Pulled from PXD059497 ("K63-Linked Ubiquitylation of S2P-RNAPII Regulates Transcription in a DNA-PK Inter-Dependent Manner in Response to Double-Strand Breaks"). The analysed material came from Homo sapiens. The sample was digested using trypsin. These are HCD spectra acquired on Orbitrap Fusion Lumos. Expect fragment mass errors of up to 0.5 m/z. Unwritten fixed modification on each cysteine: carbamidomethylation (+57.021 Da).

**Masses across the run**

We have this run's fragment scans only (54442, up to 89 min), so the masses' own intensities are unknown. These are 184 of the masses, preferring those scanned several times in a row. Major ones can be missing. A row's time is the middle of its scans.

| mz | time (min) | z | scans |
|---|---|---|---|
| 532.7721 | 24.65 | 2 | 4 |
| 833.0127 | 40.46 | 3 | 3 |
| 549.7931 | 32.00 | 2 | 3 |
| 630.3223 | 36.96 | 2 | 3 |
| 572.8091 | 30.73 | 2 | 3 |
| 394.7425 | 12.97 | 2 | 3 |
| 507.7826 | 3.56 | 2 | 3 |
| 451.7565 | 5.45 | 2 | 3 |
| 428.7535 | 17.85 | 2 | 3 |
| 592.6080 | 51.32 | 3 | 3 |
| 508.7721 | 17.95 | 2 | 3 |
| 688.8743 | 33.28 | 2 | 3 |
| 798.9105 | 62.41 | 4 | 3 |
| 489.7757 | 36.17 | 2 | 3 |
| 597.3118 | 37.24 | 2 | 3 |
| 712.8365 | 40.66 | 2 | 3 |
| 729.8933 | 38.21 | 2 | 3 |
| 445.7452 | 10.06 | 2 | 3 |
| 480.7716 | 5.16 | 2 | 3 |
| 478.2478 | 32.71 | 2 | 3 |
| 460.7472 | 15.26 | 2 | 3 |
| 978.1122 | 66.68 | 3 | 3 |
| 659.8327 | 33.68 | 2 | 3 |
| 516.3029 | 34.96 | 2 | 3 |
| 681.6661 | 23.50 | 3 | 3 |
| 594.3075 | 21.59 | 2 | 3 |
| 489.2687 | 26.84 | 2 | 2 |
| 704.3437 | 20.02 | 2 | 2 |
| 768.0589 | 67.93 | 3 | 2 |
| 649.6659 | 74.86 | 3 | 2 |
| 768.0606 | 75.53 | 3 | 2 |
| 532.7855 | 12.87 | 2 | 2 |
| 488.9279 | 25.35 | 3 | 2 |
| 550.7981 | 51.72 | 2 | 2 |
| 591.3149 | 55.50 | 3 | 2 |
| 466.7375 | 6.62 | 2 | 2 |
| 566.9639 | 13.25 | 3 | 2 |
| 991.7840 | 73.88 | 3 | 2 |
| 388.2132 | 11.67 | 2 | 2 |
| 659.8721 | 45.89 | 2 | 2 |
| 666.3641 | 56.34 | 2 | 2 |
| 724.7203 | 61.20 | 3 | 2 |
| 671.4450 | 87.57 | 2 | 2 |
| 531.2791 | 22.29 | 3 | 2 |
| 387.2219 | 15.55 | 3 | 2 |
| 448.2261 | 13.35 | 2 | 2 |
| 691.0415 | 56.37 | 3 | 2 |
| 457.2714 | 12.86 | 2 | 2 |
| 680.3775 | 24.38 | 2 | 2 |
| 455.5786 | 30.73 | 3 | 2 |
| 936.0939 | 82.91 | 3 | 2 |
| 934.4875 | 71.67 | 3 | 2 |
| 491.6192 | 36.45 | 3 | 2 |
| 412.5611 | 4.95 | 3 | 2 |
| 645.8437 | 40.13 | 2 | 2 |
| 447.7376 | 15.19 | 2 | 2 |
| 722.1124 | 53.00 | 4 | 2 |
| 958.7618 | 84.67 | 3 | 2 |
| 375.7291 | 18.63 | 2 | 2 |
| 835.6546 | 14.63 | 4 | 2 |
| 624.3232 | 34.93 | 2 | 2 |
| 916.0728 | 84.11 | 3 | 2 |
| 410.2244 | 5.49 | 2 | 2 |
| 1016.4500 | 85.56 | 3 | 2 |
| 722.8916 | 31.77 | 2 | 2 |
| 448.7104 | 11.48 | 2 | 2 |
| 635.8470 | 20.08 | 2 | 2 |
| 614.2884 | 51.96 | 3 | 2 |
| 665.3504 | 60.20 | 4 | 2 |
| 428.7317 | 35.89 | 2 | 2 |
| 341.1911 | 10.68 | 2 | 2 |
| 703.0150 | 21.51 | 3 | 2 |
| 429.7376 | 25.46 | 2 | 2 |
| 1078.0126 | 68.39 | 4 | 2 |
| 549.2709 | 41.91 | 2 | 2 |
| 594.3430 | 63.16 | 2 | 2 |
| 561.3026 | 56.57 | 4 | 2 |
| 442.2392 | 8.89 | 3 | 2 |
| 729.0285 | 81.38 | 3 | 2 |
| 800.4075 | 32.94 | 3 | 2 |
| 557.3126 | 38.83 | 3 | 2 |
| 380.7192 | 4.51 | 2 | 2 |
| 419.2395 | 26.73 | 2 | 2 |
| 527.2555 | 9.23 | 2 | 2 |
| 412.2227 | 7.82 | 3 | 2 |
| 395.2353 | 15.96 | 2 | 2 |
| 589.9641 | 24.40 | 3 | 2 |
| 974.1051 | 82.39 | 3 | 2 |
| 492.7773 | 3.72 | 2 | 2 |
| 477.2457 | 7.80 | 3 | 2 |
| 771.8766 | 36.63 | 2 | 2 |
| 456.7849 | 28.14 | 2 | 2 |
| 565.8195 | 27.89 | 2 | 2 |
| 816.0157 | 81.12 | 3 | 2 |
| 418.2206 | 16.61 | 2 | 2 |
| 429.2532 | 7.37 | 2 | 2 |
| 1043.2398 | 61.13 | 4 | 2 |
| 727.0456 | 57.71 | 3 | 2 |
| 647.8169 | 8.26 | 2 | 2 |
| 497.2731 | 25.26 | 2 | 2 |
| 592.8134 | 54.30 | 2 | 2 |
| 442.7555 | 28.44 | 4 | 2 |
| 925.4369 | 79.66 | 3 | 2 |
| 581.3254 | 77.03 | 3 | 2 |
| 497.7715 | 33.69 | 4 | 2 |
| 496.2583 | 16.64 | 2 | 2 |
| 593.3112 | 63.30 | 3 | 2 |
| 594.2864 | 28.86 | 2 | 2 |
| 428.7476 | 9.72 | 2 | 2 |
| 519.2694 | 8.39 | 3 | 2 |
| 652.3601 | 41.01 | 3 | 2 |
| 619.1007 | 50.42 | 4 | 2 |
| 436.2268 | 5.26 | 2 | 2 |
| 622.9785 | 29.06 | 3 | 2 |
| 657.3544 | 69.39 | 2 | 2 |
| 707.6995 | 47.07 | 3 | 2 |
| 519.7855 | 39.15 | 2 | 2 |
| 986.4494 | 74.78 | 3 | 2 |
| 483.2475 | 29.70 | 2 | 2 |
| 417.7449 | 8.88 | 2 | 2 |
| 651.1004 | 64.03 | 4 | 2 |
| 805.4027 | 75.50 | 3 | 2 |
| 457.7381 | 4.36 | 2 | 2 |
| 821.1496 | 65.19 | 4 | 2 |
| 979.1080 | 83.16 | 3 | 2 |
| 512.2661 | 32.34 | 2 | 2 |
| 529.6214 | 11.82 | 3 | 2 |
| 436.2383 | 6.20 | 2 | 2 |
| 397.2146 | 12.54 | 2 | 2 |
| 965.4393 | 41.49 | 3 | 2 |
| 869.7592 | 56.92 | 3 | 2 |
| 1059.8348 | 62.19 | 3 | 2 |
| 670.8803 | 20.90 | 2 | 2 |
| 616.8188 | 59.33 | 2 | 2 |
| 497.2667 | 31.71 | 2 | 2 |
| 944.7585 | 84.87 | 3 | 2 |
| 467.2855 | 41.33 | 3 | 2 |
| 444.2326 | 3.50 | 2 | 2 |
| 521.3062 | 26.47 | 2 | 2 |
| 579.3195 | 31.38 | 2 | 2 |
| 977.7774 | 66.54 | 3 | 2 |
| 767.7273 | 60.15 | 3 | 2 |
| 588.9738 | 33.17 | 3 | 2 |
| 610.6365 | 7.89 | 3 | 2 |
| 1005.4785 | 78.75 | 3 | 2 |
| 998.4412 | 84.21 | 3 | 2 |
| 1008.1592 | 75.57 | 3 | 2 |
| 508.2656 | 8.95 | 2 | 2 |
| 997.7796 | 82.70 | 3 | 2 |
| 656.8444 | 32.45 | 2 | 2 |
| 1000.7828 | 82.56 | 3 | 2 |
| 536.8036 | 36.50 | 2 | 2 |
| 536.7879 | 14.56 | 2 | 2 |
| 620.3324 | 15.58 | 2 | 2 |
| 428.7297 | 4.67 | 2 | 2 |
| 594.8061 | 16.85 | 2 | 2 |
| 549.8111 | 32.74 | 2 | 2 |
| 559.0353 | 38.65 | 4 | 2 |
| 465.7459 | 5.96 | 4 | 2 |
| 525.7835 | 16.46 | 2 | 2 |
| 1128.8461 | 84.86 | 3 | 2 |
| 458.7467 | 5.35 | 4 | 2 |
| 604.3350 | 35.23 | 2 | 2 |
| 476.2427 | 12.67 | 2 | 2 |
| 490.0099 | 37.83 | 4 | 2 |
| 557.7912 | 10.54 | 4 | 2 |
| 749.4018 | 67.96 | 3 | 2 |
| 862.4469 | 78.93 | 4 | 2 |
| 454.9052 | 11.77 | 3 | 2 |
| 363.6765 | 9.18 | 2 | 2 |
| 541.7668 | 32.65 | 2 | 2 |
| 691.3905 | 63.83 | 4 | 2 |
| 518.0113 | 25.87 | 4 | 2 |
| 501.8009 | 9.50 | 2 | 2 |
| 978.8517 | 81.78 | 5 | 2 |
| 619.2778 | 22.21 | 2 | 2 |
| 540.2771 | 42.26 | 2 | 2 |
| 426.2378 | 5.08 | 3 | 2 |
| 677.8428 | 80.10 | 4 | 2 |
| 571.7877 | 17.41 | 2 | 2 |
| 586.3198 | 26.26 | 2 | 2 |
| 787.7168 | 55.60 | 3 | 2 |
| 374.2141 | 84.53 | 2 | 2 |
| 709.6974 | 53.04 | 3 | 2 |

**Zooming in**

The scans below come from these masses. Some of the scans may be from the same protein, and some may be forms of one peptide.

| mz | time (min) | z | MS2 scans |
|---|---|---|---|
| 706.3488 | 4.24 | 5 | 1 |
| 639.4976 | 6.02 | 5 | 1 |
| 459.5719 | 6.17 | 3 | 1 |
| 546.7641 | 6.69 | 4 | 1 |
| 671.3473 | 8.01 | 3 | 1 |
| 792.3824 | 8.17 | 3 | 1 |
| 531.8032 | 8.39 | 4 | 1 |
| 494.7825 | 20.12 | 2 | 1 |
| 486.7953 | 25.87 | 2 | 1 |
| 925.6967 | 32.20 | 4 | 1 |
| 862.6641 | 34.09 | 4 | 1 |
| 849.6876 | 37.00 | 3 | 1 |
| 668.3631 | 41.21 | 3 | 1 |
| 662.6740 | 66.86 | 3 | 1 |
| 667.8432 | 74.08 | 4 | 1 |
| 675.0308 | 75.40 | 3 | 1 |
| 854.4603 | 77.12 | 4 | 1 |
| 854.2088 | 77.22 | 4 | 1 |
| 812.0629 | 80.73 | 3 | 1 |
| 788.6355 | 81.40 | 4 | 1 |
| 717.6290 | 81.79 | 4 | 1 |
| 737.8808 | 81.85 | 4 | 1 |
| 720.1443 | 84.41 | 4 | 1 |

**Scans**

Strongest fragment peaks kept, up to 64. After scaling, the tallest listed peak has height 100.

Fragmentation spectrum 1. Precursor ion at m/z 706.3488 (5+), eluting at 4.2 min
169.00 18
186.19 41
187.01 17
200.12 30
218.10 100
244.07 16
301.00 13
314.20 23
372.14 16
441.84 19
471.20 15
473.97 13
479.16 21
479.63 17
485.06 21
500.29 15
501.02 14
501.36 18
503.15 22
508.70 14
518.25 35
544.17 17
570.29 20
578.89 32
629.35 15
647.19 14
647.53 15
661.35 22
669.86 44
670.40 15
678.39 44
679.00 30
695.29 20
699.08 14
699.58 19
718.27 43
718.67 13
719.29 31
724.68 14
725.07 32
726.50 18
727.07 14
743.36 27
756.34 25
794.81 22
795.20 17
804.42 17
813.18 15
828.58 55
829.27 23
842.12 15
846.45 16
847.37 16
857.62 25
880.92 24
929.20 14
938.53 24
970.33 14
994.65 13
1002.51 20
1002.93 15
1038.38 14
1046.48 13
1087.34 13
Assignments: -
Plausible peptides: unknown

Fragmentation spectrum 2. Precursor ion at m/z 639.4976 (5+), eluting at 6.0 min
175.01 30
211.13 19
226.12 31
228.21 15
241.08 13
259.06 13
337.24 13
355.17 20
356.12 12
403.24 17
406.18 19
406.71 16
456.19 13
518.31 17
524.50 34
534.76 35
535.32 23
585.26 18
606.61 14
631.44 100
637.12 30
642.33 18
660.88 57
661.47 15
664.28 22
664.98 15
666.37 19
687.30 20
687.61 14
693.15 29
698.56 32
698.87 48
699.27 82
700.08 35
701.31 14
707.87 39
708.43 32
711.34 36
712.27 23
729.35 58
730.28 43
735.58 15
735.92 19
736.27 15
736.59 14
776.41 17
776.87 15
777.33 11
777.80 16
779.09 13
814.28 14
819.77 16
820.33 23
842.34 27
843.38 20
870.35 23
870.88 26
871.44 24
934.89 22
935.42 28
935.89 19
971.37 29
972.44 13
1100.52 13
Assignments: 175.01 is y1 +R; 403.24 is y3 +VE; 518.31 is y4 +D; 406.18 is y6^2+ +HR; 534.76 is y8^2+ +KE; 664.28 is y11^2+ +GSD; 707.87 is y12^2+ +S; 776.41 is y13^2+ +H; 820.33 is y14^2+ +S; 934.89 is y16^2+ +ET; 666.37 is y17^3+ +Q; 698.87 is y18^3+ +P; 228.21 is b2 +AR; 456.19 is b4 +PM; 585.26 is b5 +E; 642.33 is b6 +G; 729.35 is b7 +S; 842.34 is b8 +L; 971.37 is b9 +E; 1100.52 is b10 +E; 211.13 is b2-NH3; 711.34 is b7-H2O; 870.35 is y15^2+ or y23^3+; 972.44 is b9 M+1
Plausible peptides: {"ARPMEGSLEEPQETSHSGSDKEHRDVER": "99%"}

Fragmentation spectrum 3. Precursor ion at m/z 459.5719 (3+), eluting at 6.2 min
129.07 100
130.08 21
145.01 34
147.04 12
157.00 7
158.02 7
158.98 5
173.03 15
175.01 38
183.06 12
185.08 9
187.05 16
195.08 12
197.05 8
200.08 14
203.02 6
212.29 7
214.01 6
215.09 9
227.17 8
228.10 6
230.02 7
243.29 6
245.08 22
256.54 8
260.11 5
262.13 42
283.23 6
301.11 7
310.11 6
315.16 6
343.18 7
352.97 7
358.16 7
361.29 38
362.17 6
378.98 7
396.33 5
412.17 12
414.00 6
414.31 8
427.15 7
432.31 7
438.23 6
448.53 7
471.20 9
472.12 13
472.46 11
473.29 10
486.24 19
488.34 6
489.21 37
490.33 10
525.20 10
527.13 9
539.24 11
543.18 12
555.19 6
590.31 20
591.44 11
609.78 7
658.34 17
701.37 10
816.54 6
Assignments: 175.01 is y1 +R; 262.13 is y2 +S; 361.29 is y3 +V; 489.21 is y4 +Q; 590.31 is y5 +T; 539.24 is y9^2+; 173.03 is b2 +TA; 301.11 is b3 +K; 414.31 is b4 +I; 543.18 is b5 +E; 658.34 is b6 +D; 158.02 is y1-NH3; 343.18 is y3-H2O; 471.20 is y4-H2O; 283.23 is b3-H2O; 525.20 is b5-H2O; 145.01 is a2; 245.08 is y2-NH3 or y4^2+; 362.17 is y3 M+1; 490.33 is y4 M+1
Plausible peptides: {"TAKIEDETQVSR": "99%"}

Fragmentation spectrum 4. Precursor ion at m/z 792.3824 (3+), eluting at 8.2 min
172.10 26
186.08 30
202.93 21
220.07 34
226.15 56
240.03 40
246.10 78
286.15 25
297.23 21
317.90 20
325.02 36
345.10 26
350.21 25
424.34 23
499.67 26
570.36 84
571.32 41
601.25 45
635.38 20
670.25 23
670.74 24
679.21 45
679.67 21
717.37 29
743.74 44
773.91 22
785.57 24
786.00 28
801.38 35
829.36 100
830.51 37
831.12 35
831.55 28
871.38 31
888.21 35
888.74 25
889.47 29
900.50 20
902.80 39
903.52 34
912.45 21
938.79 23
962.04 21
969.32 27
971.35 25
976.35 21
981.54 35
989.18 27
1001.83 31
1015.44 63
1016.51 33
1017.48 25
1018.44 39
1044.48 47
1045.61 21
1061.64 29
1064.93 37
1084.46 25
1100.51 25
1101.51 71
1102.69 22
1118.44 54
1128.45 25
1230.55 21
Assignments: 246.10 is y2 +VK; 345.10 is y3 +V; 570.36 is y6 +PGA; 801.38 is y8 +CA; 1017.48 is y10 +ES; 831.12 is y17^2+; 286.15 is b2 +ER; 172.10 is b3^2+ +G; 601.25 is b5 +EE; 829.36 is b7 +ID; 1044.48 is b10 +TGG; 1101.51 is b11 +G; 679.21 is b13^2+ +KQ; 902.80 is b17^2+; 1015.44 is b20^2+ +PGA; 1064.93 is b21^2+ +V; 912.45 is b8-H2O; 1084.46 is b11-NH3; 743.74 is b14^2+ or b22^3+; 786.00 is precursor-H2O^3+; 571.32 is y6 M+1; 830.51 is b7 M+1; 1045.61 is b10 M+1; 1102.69 is b11 M+1
Plausible peptides: {"ERGEEIDTGGGKQESCAPGAVVK at M+1": "99%"}

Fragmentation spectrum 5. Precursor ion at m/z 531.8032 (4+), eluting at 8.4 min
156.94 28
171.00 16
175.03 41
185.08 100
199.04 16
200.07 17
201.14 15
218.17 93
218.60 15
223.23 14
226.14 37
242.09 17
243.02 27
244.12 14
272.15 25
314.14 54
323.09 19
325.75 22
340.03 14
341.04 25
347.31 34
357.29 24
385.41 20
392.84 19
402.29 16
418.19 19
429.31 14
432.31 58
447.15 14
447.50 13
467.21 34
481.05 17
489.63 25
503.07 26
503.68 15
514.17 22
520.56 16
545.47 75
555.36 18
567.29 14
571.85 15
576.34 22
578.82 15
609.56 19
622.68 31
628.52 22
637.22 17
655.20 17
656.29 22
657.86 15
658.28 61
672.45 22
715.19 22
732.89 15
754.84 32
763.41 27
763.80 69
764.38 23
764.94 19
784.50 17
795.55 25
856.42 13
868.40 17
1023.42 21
Assignments: 175.03 is y1 +R; 432.31 is y3 +KE; 545.47 is y4 +I; 795.55 is y6 +HI; 576.34 is y9^2+ +KLD; 657.86 is y10^2+ +Y; 715.19 is y11^2+ +N; 763.80 is y12^2+ +P; 242.09 is b2 +LK; 357.29 is b3 +D
Plausible peptides: {"LKDNKPNYKLDHIIKER": "99%"}

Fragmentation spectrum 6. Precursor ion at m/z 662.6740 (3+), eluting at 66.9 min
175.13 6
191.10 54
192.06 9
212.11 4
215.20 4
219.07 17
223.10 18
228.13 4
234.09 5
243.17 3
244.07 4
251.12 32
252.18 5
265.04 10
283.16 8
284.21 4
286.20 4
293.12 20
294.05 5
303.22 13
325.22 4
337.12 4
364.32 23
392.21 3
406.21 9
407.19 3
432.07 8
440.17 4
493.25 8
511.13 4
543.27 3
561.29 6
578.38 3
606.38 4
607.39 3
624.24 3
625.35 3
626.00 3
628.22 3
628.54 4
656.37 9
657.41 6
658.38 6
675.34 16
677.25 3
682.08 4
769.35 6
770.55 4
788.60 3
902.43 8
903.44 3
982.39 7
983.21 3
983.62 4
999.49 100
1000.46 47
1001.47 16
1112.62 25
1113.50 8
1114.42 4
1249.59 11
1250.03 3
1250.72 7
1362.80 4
Assignments: -
Plausible peptides: no reliable match

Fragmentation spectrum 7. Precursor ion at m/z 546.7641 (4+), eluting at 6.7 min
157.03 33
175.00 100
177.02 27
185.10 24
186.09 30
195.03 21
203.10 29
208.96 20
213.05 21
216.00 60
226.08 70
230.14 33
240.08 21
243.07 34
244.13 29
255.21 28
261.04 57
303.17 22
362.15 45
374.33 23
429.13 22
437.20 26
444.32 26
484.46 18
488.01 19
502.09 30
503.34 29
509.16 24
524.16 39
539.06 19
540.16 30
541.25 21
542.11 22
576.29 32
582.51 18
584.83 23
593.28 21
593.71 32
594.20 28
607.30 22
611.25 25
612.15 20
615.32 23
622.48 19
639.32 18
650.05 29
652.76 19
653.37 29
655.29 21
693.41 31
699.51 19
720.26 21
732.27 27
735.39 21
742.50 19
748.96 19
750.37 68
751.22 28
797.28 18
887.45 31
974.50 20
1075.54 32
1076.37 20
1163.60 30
Assignments: 261.04 is y2 +NK; 362.15 is y3 +T; 693.41 is y6 +SLM; 750.37 is y7 +G; 887.45 is y8 +H; 444.32 is y8^2+; 974.50 is y9 +S; 1075.54 is y10 +T; 652.76 is y12^2+ +TQ; 175.00 is b2 +SS; 594.20 is b6; 243.07 is y2-H2O; 157.03 is b2-H2O; 429.13 is b5-H2O; 576.29 is b6-H2O; 732.27 is y14^2+ or y7-H2O; 751.22 is y7 M+1; 1076.37 is y10 M+1
Plausible peptides: {"SSSKGFQGTTQTSHGSLMTNK": "99%"}

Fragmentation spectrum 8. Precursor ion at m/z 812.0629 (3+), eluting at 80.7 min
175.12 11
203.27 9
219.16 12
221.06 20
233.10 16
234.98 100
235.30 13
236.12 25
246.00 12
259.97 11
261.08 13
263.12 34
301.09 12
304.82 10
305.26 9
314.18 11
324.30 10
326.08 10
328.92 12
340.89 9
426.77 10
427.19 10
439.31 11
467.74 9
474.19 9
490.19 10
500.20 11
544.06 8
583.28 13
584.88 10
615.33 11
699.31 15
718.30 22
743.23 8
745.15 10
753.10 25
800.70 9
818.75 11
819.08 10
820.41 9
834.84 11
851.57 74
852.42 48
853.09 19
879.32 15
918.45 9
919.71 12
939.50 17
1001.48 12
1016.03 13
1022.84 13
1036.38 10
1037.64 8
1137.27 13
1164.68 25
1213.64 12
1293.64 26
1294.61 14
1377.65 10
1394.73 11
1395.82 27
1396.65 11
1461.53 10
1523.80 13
Assignments: 175.12 is y1 +R; 851.57 is y7; 1164.68 is y10 +QGK; 1293.64 is y11 +E; 1394.73 is y12 +T; 1523.80 is y13 +E; 819.08 is y14^2+ +L; 263.12 is b2 +DF; 234.98 is a2; 852.42 is y7 M+1; 1294.61 is y11 M+1
Plausible peptides: {"DFEGMAFLETEQGKPFVSVFR": "99%"}

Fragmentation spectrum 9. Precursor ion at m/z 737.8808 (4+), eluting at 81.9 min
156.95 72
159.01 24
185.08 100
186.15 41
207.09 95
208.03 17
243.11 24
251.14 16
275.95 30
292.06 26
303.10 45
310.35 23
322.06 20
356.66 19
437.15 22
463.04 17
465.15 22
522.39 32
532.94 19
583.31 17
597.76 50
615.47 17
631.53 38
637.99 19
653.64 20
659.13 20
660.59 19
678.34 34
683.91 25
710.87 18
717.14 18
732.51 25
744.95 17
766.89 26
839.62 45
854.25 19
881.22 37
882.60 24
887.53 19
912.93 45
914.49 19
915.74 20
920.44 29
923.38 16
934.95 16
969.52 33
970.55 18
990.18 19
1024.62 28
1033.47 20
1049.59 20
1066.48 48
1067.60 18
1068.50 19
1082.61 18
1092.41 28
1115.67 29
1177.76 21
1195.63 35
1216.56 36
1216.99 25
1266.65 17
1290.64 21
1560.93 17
Assignments: 522.39 is y4; 881.22 is y7 +EDD; 1066.48 is y9 +GK; 597.76 is y10^2+ +K; 710.87 is y12^2+ +LI; 839.62 is y14^2+ +QE; 912.93 is y15^2+ +F; 969.52 is y16^2+ +I; 1033.47 is y17^2+ +Q; 1216.56 is y20^2+ +SDY; 185.08 is b2 +AL; 303.10 is b6^2+; 1290.64 is y11-NH3; 1024.62 is y17-H2O^2+; 156.95 is a2 or y1-H2O; 1067.60 is y9 M+1
Plausible peptides: {"ALVSFSDYQIFQELIKGKEDDSFLR": "99%"}

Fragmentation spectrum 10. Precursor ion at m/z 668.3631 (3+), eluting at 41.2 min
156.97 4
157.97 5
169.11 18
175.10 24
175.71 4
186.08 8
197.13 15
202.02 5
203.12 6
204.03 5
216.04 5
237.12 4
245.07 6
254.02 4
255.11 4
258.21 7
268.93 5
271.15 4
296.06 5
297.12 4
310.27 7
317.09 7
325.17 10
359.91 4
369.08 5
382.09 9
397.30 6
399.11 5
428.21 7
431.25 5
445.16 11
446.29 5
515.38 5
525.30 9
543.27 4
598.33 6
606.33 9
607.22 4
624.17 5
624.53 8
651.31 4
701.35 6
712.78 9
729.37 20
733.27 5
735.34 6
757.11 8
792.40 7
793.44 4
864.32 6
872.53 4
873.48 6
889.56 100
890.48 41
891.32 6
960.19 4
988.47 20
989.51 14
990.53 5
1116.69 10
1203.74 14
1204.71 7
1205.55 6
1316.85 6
Assignments: 175.10 is y1 +R; 515.38 is y4 +LQV; 258.21 is y4^2+; 735.34 is y6 +YG; 889.56 is y8 +PG; 445.16 is y8^2+; 988.47 is y9 +V; 1116.69 is y10 +K; 1203.74 is y11 +S; 1316.85 is y12 +L; 757.11 is y14^2+ +PV; 203.12 is b2 +MA; 317.09 is b3 +N; 606.33 is b12^2+; 872.53 is y8-NH3; 186.08 is b2-NH3 or y5-NH3^3+; 890.48 is y8 M+1; 989.51 is y9 M+1; 1204.71 is y11 M+1
Plausible peptides: {"MANSSPVLSKVPGYGLQVR": "99%"}

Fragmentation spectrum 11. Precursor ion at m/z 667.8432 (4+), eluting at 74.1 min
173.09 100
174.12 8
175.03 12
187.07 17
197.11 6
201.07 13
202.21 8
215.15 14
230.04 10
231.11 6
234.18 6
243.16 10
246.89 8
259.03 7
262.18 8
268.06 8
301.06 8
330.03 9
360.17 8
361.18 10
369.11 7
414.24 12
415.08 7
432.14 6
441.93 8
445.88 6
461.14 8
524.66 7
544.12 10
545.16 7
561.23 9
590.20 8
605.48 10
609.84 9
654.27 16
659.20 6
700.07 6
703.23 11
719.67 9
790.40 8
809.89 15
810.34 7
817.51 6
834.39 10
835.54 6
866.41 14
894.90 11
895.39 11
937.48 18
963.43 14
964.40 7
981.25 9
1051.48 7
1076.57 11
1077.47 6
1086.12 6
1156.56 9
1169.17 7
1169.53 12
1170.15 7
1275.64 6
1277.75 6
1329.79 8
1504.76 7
Relative to scan 3, the neutral mass is about 1291.65 Da heavier. The peaks in common include that scan's y1, y2, y3 and y5.
Assignments: 175.03 is y1 +R; 262.18 is y2 +S; 361.18 is y3 +V; 590.20 is y5 +TQ; 360.17 is y6^2+ +E; 834.39 is y7 +D; 963.43 is y8 +E; 1076.57 is y9 +I; 1275.64 is y11 +AK; 1504.76 is y13 +KT; 809.89 is y14^2+ +I; 866.41 is y15^2+ +I; 981.25 is y17^2+ +TE; 1169.53 is y20^2+ +DNF; 201.07 is b2 +SI; 561.23 is b5 +MDN; 1051.48 is b9; 544.12 is b5-NH3; 173.09 is a2; 835.54 is y7 M+1; 964.40 is y8 M+1; 1077.47 is y9 M+1
Plausible peptides: {"SIMDNFTEIIKTAKIEDETQVSR": "99%"}

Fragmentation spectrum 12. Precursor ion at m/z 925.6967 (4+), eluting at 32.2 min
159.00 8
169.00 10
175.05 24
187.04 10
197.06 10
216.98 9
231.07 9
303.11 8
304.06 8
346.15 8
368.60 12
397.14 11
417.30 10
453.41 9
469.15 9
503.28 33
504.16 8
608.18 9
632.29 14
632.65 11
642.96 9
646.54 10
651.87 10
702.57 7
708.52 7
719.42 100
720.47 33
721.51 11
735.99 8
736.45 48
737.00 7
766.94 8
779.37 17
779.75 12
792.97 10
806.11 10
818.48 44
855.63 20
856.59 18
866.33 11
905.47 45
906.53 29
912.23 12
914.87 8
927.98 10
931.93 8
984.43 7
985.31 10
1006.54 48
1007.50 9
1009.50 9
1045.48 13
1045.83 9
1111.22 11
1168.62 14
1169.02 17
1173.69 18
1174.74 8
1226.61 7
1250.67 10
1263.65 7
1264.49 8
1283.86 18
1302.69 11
Assignments: 175.05 is y1 +R; 303.11 is y2 +Q; 503.28 is y4 +SL; 632.29 is y5 +E; 719.42 is y6 +S; 818.48 is y7 +V; 905.47 is y8 +S; 453.41 is y8^2+; 1006.54 is y9 +T; 1250.67 is y11 +DE; 985.31 is y18^2+; 1264.49 is y23^2+; 736.45 is b6; 417.30 is b7^2+ +P; 1173.69 is b10 +VLQ; 651.87 is b11^2+ +K; 792.97 is b14^2+ +PSV; 1009.50 is b18^2+; 702.57 is b19^3+ +S; 779.37 is b21^3+ +DD; 708.52 is a6; 504.16 is y4 M+1; 720.47 is y6 M+1; 906.53 is y8 M+1; 1007.50 is y9 M+1; 1174.74 is b10 M+1
Plausible peptides: {"KTQQLHPVLQKPSVFGNDSDDDDETSVSESLQR": "99%"}

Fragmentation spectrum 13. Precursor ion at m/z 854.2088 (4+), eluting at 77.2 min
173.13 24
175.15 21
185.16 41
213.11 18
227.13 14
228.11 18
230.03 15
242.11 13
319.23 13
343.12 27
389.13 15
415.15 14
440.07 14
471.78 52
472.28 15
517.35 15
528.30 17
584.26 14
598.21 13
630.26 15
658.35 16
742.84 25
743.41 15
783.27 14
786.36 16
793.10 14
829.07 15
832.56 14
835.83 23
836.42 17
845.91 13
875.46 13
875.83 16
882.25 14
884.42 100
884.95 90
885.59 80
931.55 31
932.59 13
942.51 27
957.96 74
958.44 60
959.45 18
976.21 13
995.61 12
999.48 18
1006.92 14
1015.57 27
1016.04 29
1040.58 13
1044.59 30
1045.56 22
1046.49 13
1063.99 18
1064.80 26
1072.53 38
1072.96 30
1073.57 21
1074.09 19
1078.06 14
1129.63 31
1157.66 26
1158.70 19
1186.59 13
Assignments: 175.15 is y1 +R; 658.35 is y5; 942.51 is y7 +QR; 471.78 is y7^2+; 742.84 is y12^2+; 835.83 is y14^2+ +SV; 884.42 is y15^2+ +P; 957.96 is y16^2+ +F; 1015.57 is y17^2+ +D; 1072.53 is y18^2+ +N; 213.11 is b2 +LV; 415.15 is b4 +SD; 528.30 is b5 +L; 931.55 is b8 +KQF; 1044.59 is b9 +L; 1157.66 is b10 +I; 1078.06 is b19-H2O^2+; 185.16 is a2; 932.59 is b8 M+1; 1045.56 is b9 M+1; 1158.70 is b10 M+1
Plausible peptides: {"LVSDLKQFLILNDFPSVNEAIDQRNQQLR": "99%"}

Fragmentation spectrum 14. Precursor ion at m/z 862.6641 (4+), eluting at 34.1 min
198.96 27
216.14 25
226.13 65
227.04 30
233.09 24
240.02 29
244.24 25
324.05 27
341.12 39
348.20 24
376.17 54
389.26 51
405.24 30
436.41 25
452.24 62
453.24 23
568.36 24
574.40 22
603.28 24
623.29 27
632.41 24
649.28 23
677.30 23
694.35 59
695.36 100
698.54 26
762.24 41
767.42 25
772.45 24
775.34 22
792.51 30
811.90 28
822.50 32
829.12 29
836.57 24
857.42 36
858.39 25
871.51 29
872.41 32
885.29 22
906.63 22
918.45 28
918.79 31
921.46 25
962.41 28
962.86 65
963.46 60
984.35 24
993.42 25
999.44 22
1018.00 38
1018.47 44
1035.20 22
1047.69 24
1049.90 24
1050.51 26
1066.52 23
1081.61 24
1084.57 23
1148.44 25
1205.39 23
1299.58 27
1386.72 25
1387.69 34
Assignments: 348.20 is y3 +NSK; 405.24 is y4 +G; 623.29 is y6 +FA; 694.35 is y7 +A; 822.50 is y8 +K; 1084.57 is y10 +DF; 1299.58 is y12 +QS; 1386.72 is y13 +S; 962.86 is y17^2+; 226.13 is b2 +KP; 695.36 is b6; 792.51 is b7 +P; 1018.47 is b9 +PE; 216.14 is y2-H2O; 452.24 is b4-NH3; 871.51 is b8-H2O; 872.41 is b8-NH3; 677.30 is y7-NH3 or b6-H2O; 762.24 is b13^2+ or y20-H2O^3+; 775.34 is y14^2+ or b7-NH3; 918.79 is b23^3+ or y24^3+; 453.24 is b4-NH3 M+1
Plausible peptides: {"KPKDPEPPEKEFTPYDYSQSDFKAFAGNSK": "99%"}

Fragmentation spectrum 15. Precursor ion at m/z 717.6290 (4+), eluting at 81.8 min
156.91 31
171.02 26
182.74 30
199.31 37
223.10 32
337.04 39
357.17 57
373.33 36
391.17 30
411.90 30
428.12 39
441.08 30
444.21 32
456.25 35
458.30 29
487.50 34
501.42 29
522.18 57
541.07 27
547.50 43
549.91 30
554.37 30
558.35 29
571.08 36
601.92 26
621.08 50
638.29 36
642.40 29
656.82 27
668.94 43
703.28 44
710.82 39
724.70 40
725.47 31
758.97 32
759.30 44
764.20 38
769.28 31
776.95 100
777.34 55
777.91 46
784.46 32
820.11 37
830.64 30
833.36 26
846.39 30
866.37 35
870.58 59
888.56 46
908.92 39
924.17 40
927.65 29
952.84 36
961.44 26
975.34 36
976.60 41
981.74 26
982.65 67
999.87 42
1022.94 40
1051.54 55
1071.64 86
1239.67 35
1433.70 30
Assignments: 458.30 is y4; 1071.64 is y10; 601.92 is y11^2+ +M; 999.87 is y18^2+; 199.31 is b2 +TP; 1239.67 is b11; 776.95 is b14^2+ +AQN; 833.36 is b15^2+ +L; 171.02 is a2; 357.17 is y3 or b4
Plausible peptides: {"TPASQDRILQEAQNLMALTNVDTPLK": "90%"}

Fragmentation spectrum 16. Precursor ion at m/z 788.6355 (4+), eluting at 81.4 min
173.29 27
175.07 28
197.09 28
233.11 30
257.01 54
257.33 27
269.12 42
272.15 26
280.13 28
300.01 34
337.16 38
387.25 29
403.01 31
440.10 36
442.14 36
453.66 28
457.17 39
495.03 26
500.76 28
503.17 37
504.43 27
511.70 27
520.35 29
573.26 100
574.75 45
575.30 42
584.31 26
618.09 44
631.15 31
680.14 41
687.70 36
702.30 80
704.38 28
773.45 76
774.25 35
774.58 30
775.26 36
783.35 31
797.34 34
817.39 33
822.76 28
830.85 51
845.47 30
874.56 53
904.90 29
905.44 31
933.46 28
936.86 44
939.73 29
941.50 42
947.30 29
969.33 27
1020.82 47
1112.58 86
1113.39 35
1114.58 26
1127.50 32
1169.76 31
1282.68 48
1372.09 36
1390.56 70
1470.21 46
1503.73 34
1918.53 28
Assignments: 175.07 is y1 +R; 272.15 is y2 +P; 403.01 is y3 +M; 573.26 is y5 +GI; 702.30 is y6 +E; 773.45 is y7 +A; 387.25 is y7^2+; 1112.58 is y10 +PEI; 1390.56 is y12 +DY; 1503.73 is y13 +I; 1020.82 is b17^2+; 257.01 is a2; 774.25 is y7 M+1; 1113.39 is y10 M+1
Plausible peptides: {"QRDSEMGQQSLLFQIDYPEIAEGIMPR": "90%"}

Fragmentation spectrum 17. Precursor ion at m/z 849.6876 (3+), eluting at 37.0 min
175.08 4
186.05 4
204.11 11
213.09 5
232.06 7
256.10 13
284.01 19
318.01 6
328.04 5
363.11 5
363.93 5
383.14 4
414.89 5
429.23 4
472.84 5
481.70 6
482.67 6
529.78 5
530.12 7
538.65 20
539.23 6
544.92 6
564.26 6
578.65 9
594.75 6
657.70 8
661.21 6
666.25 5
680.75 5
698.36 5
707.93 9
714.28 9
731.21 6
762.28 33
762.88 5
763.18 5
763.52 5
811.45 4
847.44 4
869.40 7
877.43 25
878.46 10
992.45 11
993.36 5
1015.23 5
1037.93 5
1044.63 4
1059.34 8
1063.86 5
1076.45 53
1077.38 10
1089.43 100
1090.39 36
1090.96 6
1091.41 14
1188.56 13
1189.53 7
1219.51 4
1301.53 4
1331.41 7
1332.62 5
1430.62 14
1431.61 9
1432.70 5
Assignments: 175.08 is y1 +R; 661.21 is y4 +YYC; 762.28 is y5 +T; 877.43 is y6 +D; 992.45 is y7 +D; 1089.43 is y8 +P; 1188.56 is y9 +V; 594.75 is y9^2+; 232.06 is b2 +CA; 363.11 is b3 +M; 481.70 is b8^2+; 1076.45 is b9 +N; 538.65 is b9^2+; 1059.34 is b9-NH3; 204.11 is a2; 1430.62 is a12; 578.65 is b10-H2O^2+ or b10-NH3^2+; 878.46 is y6 M+1; 993.36 is y7 M+1; 1077.38 is b9 M+1; 1090.39 is y8 M+1; 1189.53 is y9 M+1
Plausible peptides: {"CAMNAREENPWVPDDTYYCR": "99%"}

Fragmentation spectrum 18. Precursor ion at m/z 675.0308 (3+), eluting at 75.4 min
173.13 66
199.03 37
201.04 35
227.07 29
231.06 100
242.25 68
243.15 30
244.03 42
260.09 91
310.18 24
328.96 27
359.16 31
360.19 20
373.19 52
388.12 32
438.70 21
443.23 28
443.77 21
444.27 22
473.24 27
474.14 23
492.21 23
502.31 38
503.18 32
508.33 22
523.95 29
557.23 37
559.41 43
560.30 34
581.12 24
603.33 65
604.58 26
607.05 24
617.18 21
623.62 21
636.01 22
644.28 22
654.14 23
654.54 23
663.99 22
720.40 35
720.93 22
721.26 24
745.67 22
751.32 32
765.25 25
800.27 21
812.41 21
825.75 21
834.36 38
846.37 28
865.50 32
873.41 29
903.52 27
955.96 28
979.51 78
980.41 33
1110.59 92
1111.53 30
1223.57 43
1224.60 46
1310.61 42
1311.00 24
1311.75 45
Assignments: 260.09 is y2 +IK; 373.19 is y3 +I; 502.31 is y4 +E; 603.33 is y5 +T; 979.51 is y8 +DNF; 1110.59 is y9 +M; 1223.57 is y10 +I; 1310.61 is y11 +S; 834.36 is y14^2+ +DIK; 955.96 is y16^2+ +KD; 800.27 is b7; 846.37 is y7-H2O; 873.41 is b15-H2O^2+; 242.25 is b2 or y2-H2O; 980.41 is y8 M+1; 1111.53 is y9 M+1
Plausible peptides: {"LKDDIKSIMDNFTEIIK": "99%"}

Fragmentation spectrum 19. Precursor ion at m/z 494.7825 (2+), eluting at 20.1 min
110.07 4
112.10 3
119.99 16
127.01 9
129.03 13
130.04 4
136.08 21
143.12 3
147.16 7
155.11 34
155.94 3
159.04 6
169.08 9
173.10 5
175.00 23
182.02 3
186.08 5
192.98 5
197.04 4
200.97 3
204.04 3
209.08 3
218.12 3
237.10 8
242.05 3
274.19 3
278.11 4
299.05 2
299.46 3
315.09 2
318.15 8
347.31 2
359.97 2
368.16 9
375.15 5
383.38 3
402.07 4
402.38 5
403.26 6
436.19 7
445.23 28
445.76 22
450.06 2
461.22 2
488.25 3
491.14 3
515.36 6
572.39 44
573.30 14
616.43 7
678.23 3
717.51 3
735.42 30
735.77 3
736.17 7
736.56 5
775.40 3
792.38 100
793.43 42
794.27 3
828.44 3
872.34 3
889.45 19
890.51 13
Against scan 10, this peptide measures about 1014.52 Da lighter. The peaks in common include scan 10's y1, y4, y6, y8 and y8^2+.
Assignments: 175.00 is y1 +R; 274.19 is y2 +V; 515.36 is y4 +LQ; 572.39 is y5 +G; 735.42 is y6 +Y; 368.16 is y6^2+; 792.38 is y7 +G; 889.45 is y8 +P; 445.23 is y8^2+; 197.04 is b2 +VP; 775.40 is y7-NH3; 237.10 is b3-NH3; 169.08 is a2; 136.08 is imm(Y); 573.30 is y5 M+1; 793.43 is y7 M+1; 890.51 is y8 M+1
Plausible peptides: {"VPGYGLQVR": "99%"}

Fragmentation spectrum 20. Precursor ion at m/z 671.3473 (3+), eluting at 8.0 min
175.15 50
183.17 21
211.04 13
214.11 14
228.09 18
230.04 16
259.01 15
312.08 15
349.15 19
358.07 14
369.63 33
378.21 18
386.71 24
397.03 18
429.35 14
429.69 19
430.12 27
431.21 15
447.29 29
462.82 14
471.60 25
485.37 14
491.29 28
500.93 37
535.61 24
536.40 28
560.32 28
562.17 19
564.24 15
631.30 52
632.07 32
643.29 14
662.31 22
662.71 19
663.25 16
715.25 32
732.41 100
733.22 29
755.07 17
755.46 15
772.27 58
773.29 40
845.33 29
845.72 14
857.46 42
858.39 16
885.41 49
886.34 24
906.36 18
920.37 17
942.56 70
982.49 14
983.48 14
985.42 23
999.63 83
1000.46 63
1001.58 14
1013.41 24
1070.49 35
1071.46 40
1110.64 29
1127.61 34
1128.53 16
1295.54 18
Assignments: 175.15 is y1 +R; 560.32 is y4 +EQK; 631.30 is y5 +A; 732.41 is y6 +T; 942.56 is y8 +PL; 999.63 is y9 +G; 1127.61 is y10 +Q; 564.24 is y10^2+; 906.36 is y16^2+; 715.25 is b6; 772.27 is b7 +G; 386.71 is b7^2+; 885.41 is b8 +L; 1013.41 is b9 +Q; 1070.49 is b10 +G; 535.61 is b10^2+; 982.49 is y9-NH3; 491.29 is y9-H2O^2+; 857.46 is a8; 733.22 is y6 M+1; 886.34 is b8 M+1; 1000.46 is y9 M+1; 1128.53 is y10 M+1
Plausible peptides: {"NSDRNQGLQGPLTAEQKR": "99%"}

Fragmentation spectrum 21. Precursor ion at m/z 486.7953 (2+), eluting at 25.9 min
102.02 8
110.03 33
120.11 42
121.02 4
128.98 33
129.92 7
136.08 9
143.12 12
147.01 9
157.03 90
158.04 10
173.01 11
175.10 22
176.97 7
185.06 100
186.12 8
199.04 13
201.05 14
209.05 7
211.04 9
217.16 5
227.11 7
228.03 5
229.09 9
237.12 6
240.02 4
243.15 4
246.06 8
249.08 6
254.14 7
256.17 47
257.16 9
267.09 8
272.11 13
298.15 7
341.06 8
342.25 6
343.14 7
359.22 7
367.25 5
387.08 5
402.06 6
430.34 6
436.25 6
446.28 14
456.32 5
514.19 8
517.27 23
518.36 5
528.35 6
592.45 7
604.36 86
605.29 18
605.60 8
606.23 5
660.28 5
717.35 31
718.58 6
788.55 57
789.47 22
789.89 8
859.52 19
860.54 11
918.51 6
Assignments: 175.10 is y1 +R; 246.06 is y2 +A; 359.22 is y3 +L; 446.28 is y4 +S; 517.27 is y5 +A; 604.36 is y6 +S; 717.35 is y7 +L; 788.55 is y8 +A; 859.52 is y9 +A; 430.34 is y9^2+; 185.06 is b2 +LA; 256.17 is b3 +A; 456.32 is b5 +LS; 229.09 is y2-NH3; 157.03 is a2 or y1-H2O; 518.36 is y5 M+1; 605.29 is y6 M+1; 789.47 is y8 M+1; 860.54 is y9 M+1
Plausible peptides: {"LAALSASLAR": "99%"}

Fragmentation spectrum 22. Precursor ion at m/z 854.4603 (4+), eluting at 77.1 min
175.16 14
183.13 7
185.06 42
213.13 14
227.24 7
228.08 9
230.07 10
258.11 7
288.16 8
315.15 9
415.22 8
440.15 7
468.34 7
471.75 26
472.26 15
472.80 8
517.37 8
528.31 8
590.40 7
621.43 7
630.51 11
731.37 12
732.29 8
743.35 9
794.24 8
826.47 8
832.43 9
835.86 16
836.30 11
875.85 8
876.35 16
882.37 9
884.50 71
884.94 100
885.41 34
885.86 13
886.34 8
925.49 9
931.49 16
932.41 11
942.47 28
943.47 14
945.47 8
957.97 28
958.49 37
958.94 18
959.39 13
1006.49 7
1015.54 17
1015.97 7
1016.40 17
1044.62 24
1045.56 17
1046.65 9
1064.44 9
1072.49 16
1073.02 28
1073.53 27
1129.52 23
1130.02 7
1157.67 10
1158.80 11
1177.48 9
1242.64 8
Assignments: 175.16 is y1 +R; 288.16 is y2 +L; 942.47 is y7; 471.75 is y7^2+; 621.43 is y10^2+ +AID; 835.86 is y14^2+; 884.94 is y15^2+ +P; 957.97 is y16^2+ +F; 1015.54 is y17^2+ +D; 1073.02 is y18^2+ +N; 1129.52 is y19^2+ +L; 1242.64 is y21^2+ +LI; 213.13 is b2 +LV; 415.22 is b4 +SD; 528.31 is b5 +L; 931.49 is b8 +KQF; 1044.62 is b9 +L; 1157.67 is b10 +I; 925.49 is y7-NH3; 1006.49 is y17-H2O^2+; 185.06 is a2; 932.41 is b8 M+1; 943.47 is y7 M+1; 1045.56 is b9 M+1
Plausible peptides: {"LVSDLKQFLILNDFPSVNEAIDQRNQQLR at M+1": "85%", "LVSDLKQFLILNDFPSVN[Deamidated]EAIDQRNQQLR": "5%"}
The 1 Da shift has two readings: isotope or deamidation.

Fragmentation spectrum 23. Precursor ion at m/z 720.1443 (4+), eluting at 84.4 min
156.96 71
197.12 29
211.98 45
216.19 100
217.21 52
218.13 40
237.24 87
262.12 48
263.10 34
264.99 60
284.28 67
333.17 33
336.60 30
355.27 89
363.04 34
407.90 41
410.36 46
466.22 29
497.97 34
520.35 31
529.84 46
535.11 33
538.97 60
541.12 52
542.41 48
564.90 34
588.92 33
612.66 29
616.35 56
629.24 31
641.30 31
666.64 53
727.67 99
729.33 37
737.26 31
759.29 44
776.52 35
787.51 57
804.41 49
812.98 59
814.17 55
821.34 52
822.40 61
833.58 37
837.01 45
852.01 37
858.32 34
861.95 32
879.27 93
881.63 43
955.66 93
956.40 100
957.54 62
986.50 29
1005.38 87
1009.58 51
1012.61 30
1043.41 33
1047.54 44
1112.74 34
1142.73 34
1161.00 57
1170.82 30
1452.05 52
Assignments: 262.12 is y2 +SR; 858.32 is y8; 955.66 is y9 +P; 1170.82 is y11 +SK; 861.95 is y16^2+; 612.66 is y17^3+ +L; 407.90 is b8^2+
Plausible peptides: {"AALDGTEREVLFFSGLSKPIALALDSR at M+1": "40%", "something unlisted": "60%"}

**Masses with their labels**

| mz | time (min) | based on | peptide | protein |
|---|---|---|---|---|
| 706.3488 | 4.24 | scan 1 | not assigned | - |
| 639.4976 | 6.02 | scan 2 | ARPMEGSLEEPQETSHSGSDKEHRDVER | UPF3A |
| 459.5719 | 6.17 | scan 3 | TAKIEDETQVSR | MED22 |
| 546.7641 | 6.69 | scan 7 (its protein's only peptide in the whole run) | SSSKGFQGTTQTSHGSLMTNK | TENT4B (rests on one peptide) |
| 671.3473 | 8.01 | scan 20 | NSDRNQGLQGPLTAEQKR | CWC25 |
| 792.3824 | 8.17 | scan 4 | ERGEEIDTGGGKQESCAPGAVVK at M+1 | UPF3A |
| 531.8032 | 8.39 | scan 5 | LKDNKPNYKLDHIIKER | PES1 |
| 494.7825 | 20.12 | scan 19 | VPGYGLQVR | CWC25 |
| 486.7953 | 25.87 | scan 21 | LAALSASLAR | PES1 |
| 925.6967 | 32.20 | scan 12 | KTQQLHPVLQKPSVFGNDSDDDDETSVSESLQR | NSRP1 |
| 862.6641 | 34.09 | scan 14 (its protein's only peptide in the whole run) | KPKDPEPPEKEFTPYDYSQSDFKAFAGNSK | EXOSC10 (rests on one peptide) |
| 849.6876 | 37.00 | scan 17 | CAMNAREENPWVPDDTYYCR | MED23 |
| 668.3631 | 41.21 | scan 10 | MANSSPVLSKVPGYGLQVR | CWC25 |
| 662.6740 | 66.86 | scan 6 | not assigned | - |
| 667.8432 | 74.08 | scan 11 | SIMDNFTEIIKTAKIEDETQVSR | MED22 |
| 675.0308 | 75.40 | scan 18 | LKDDIKSIMDNFTEIIK | MED22 |
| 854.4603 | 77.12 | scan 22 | LVSDLKQFLILNDFPSVNEAIDQRNQQLR at M+1 | MED22 |
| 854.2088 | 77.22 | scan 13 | LVSDLKQFLILNDFPSVNEAIDQRNQQLR | MED22 |
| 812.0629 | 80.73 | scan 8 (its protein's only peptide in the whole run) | DFEGMAFLETEQGKPFVSVFR | GMCL1 (rests on one peptide) |
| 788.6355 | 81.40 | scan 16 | QRDSEMGQQSLLFQIDYPEIAEGIMPR | SF3A2 |
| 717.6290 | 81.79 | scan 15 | TPASQDRILQEAQNLMALTNVDTPLK | CDC5L |
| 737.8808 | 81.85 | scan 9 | ALVSFSDYQIFQELIKGKEDDSFLR | POLR1B |
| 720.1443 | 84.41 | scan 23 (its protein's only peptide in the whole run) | AALDGTEREVLFFSGLSKPIALALDSR at M+1 (only a guess) | LRP6, if the peptide is right (rests on one peptide) |

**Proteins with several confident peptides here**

- Scans 2 and 4: 2 peptides of Regulator of nonsense transcripts 3A (UPF3A, Q9H1J1). These scans cover residues 300-350 of its 476 residues.
- Scans 3, 11, 13, 18 and 22: 4 peptides of Mediator of RNA polymerase II transcription subunit 22 (MED22, Q15528). These scans cover residues 22-50 and 78-106 of its 200 residues.
- Scans 5 and 21: 2 peptides of Pescadillo homolog (PES1, O00541). These scans cover residues 107-123 and 276-285 of its 588 residues.
- Scans 10, 19 and 20: 3 peptides of Pre-mRNA-splicing factor CWC25 homolog (CWC25, Q9NXE8). These scans cover residues 214-250 of its 425 residues.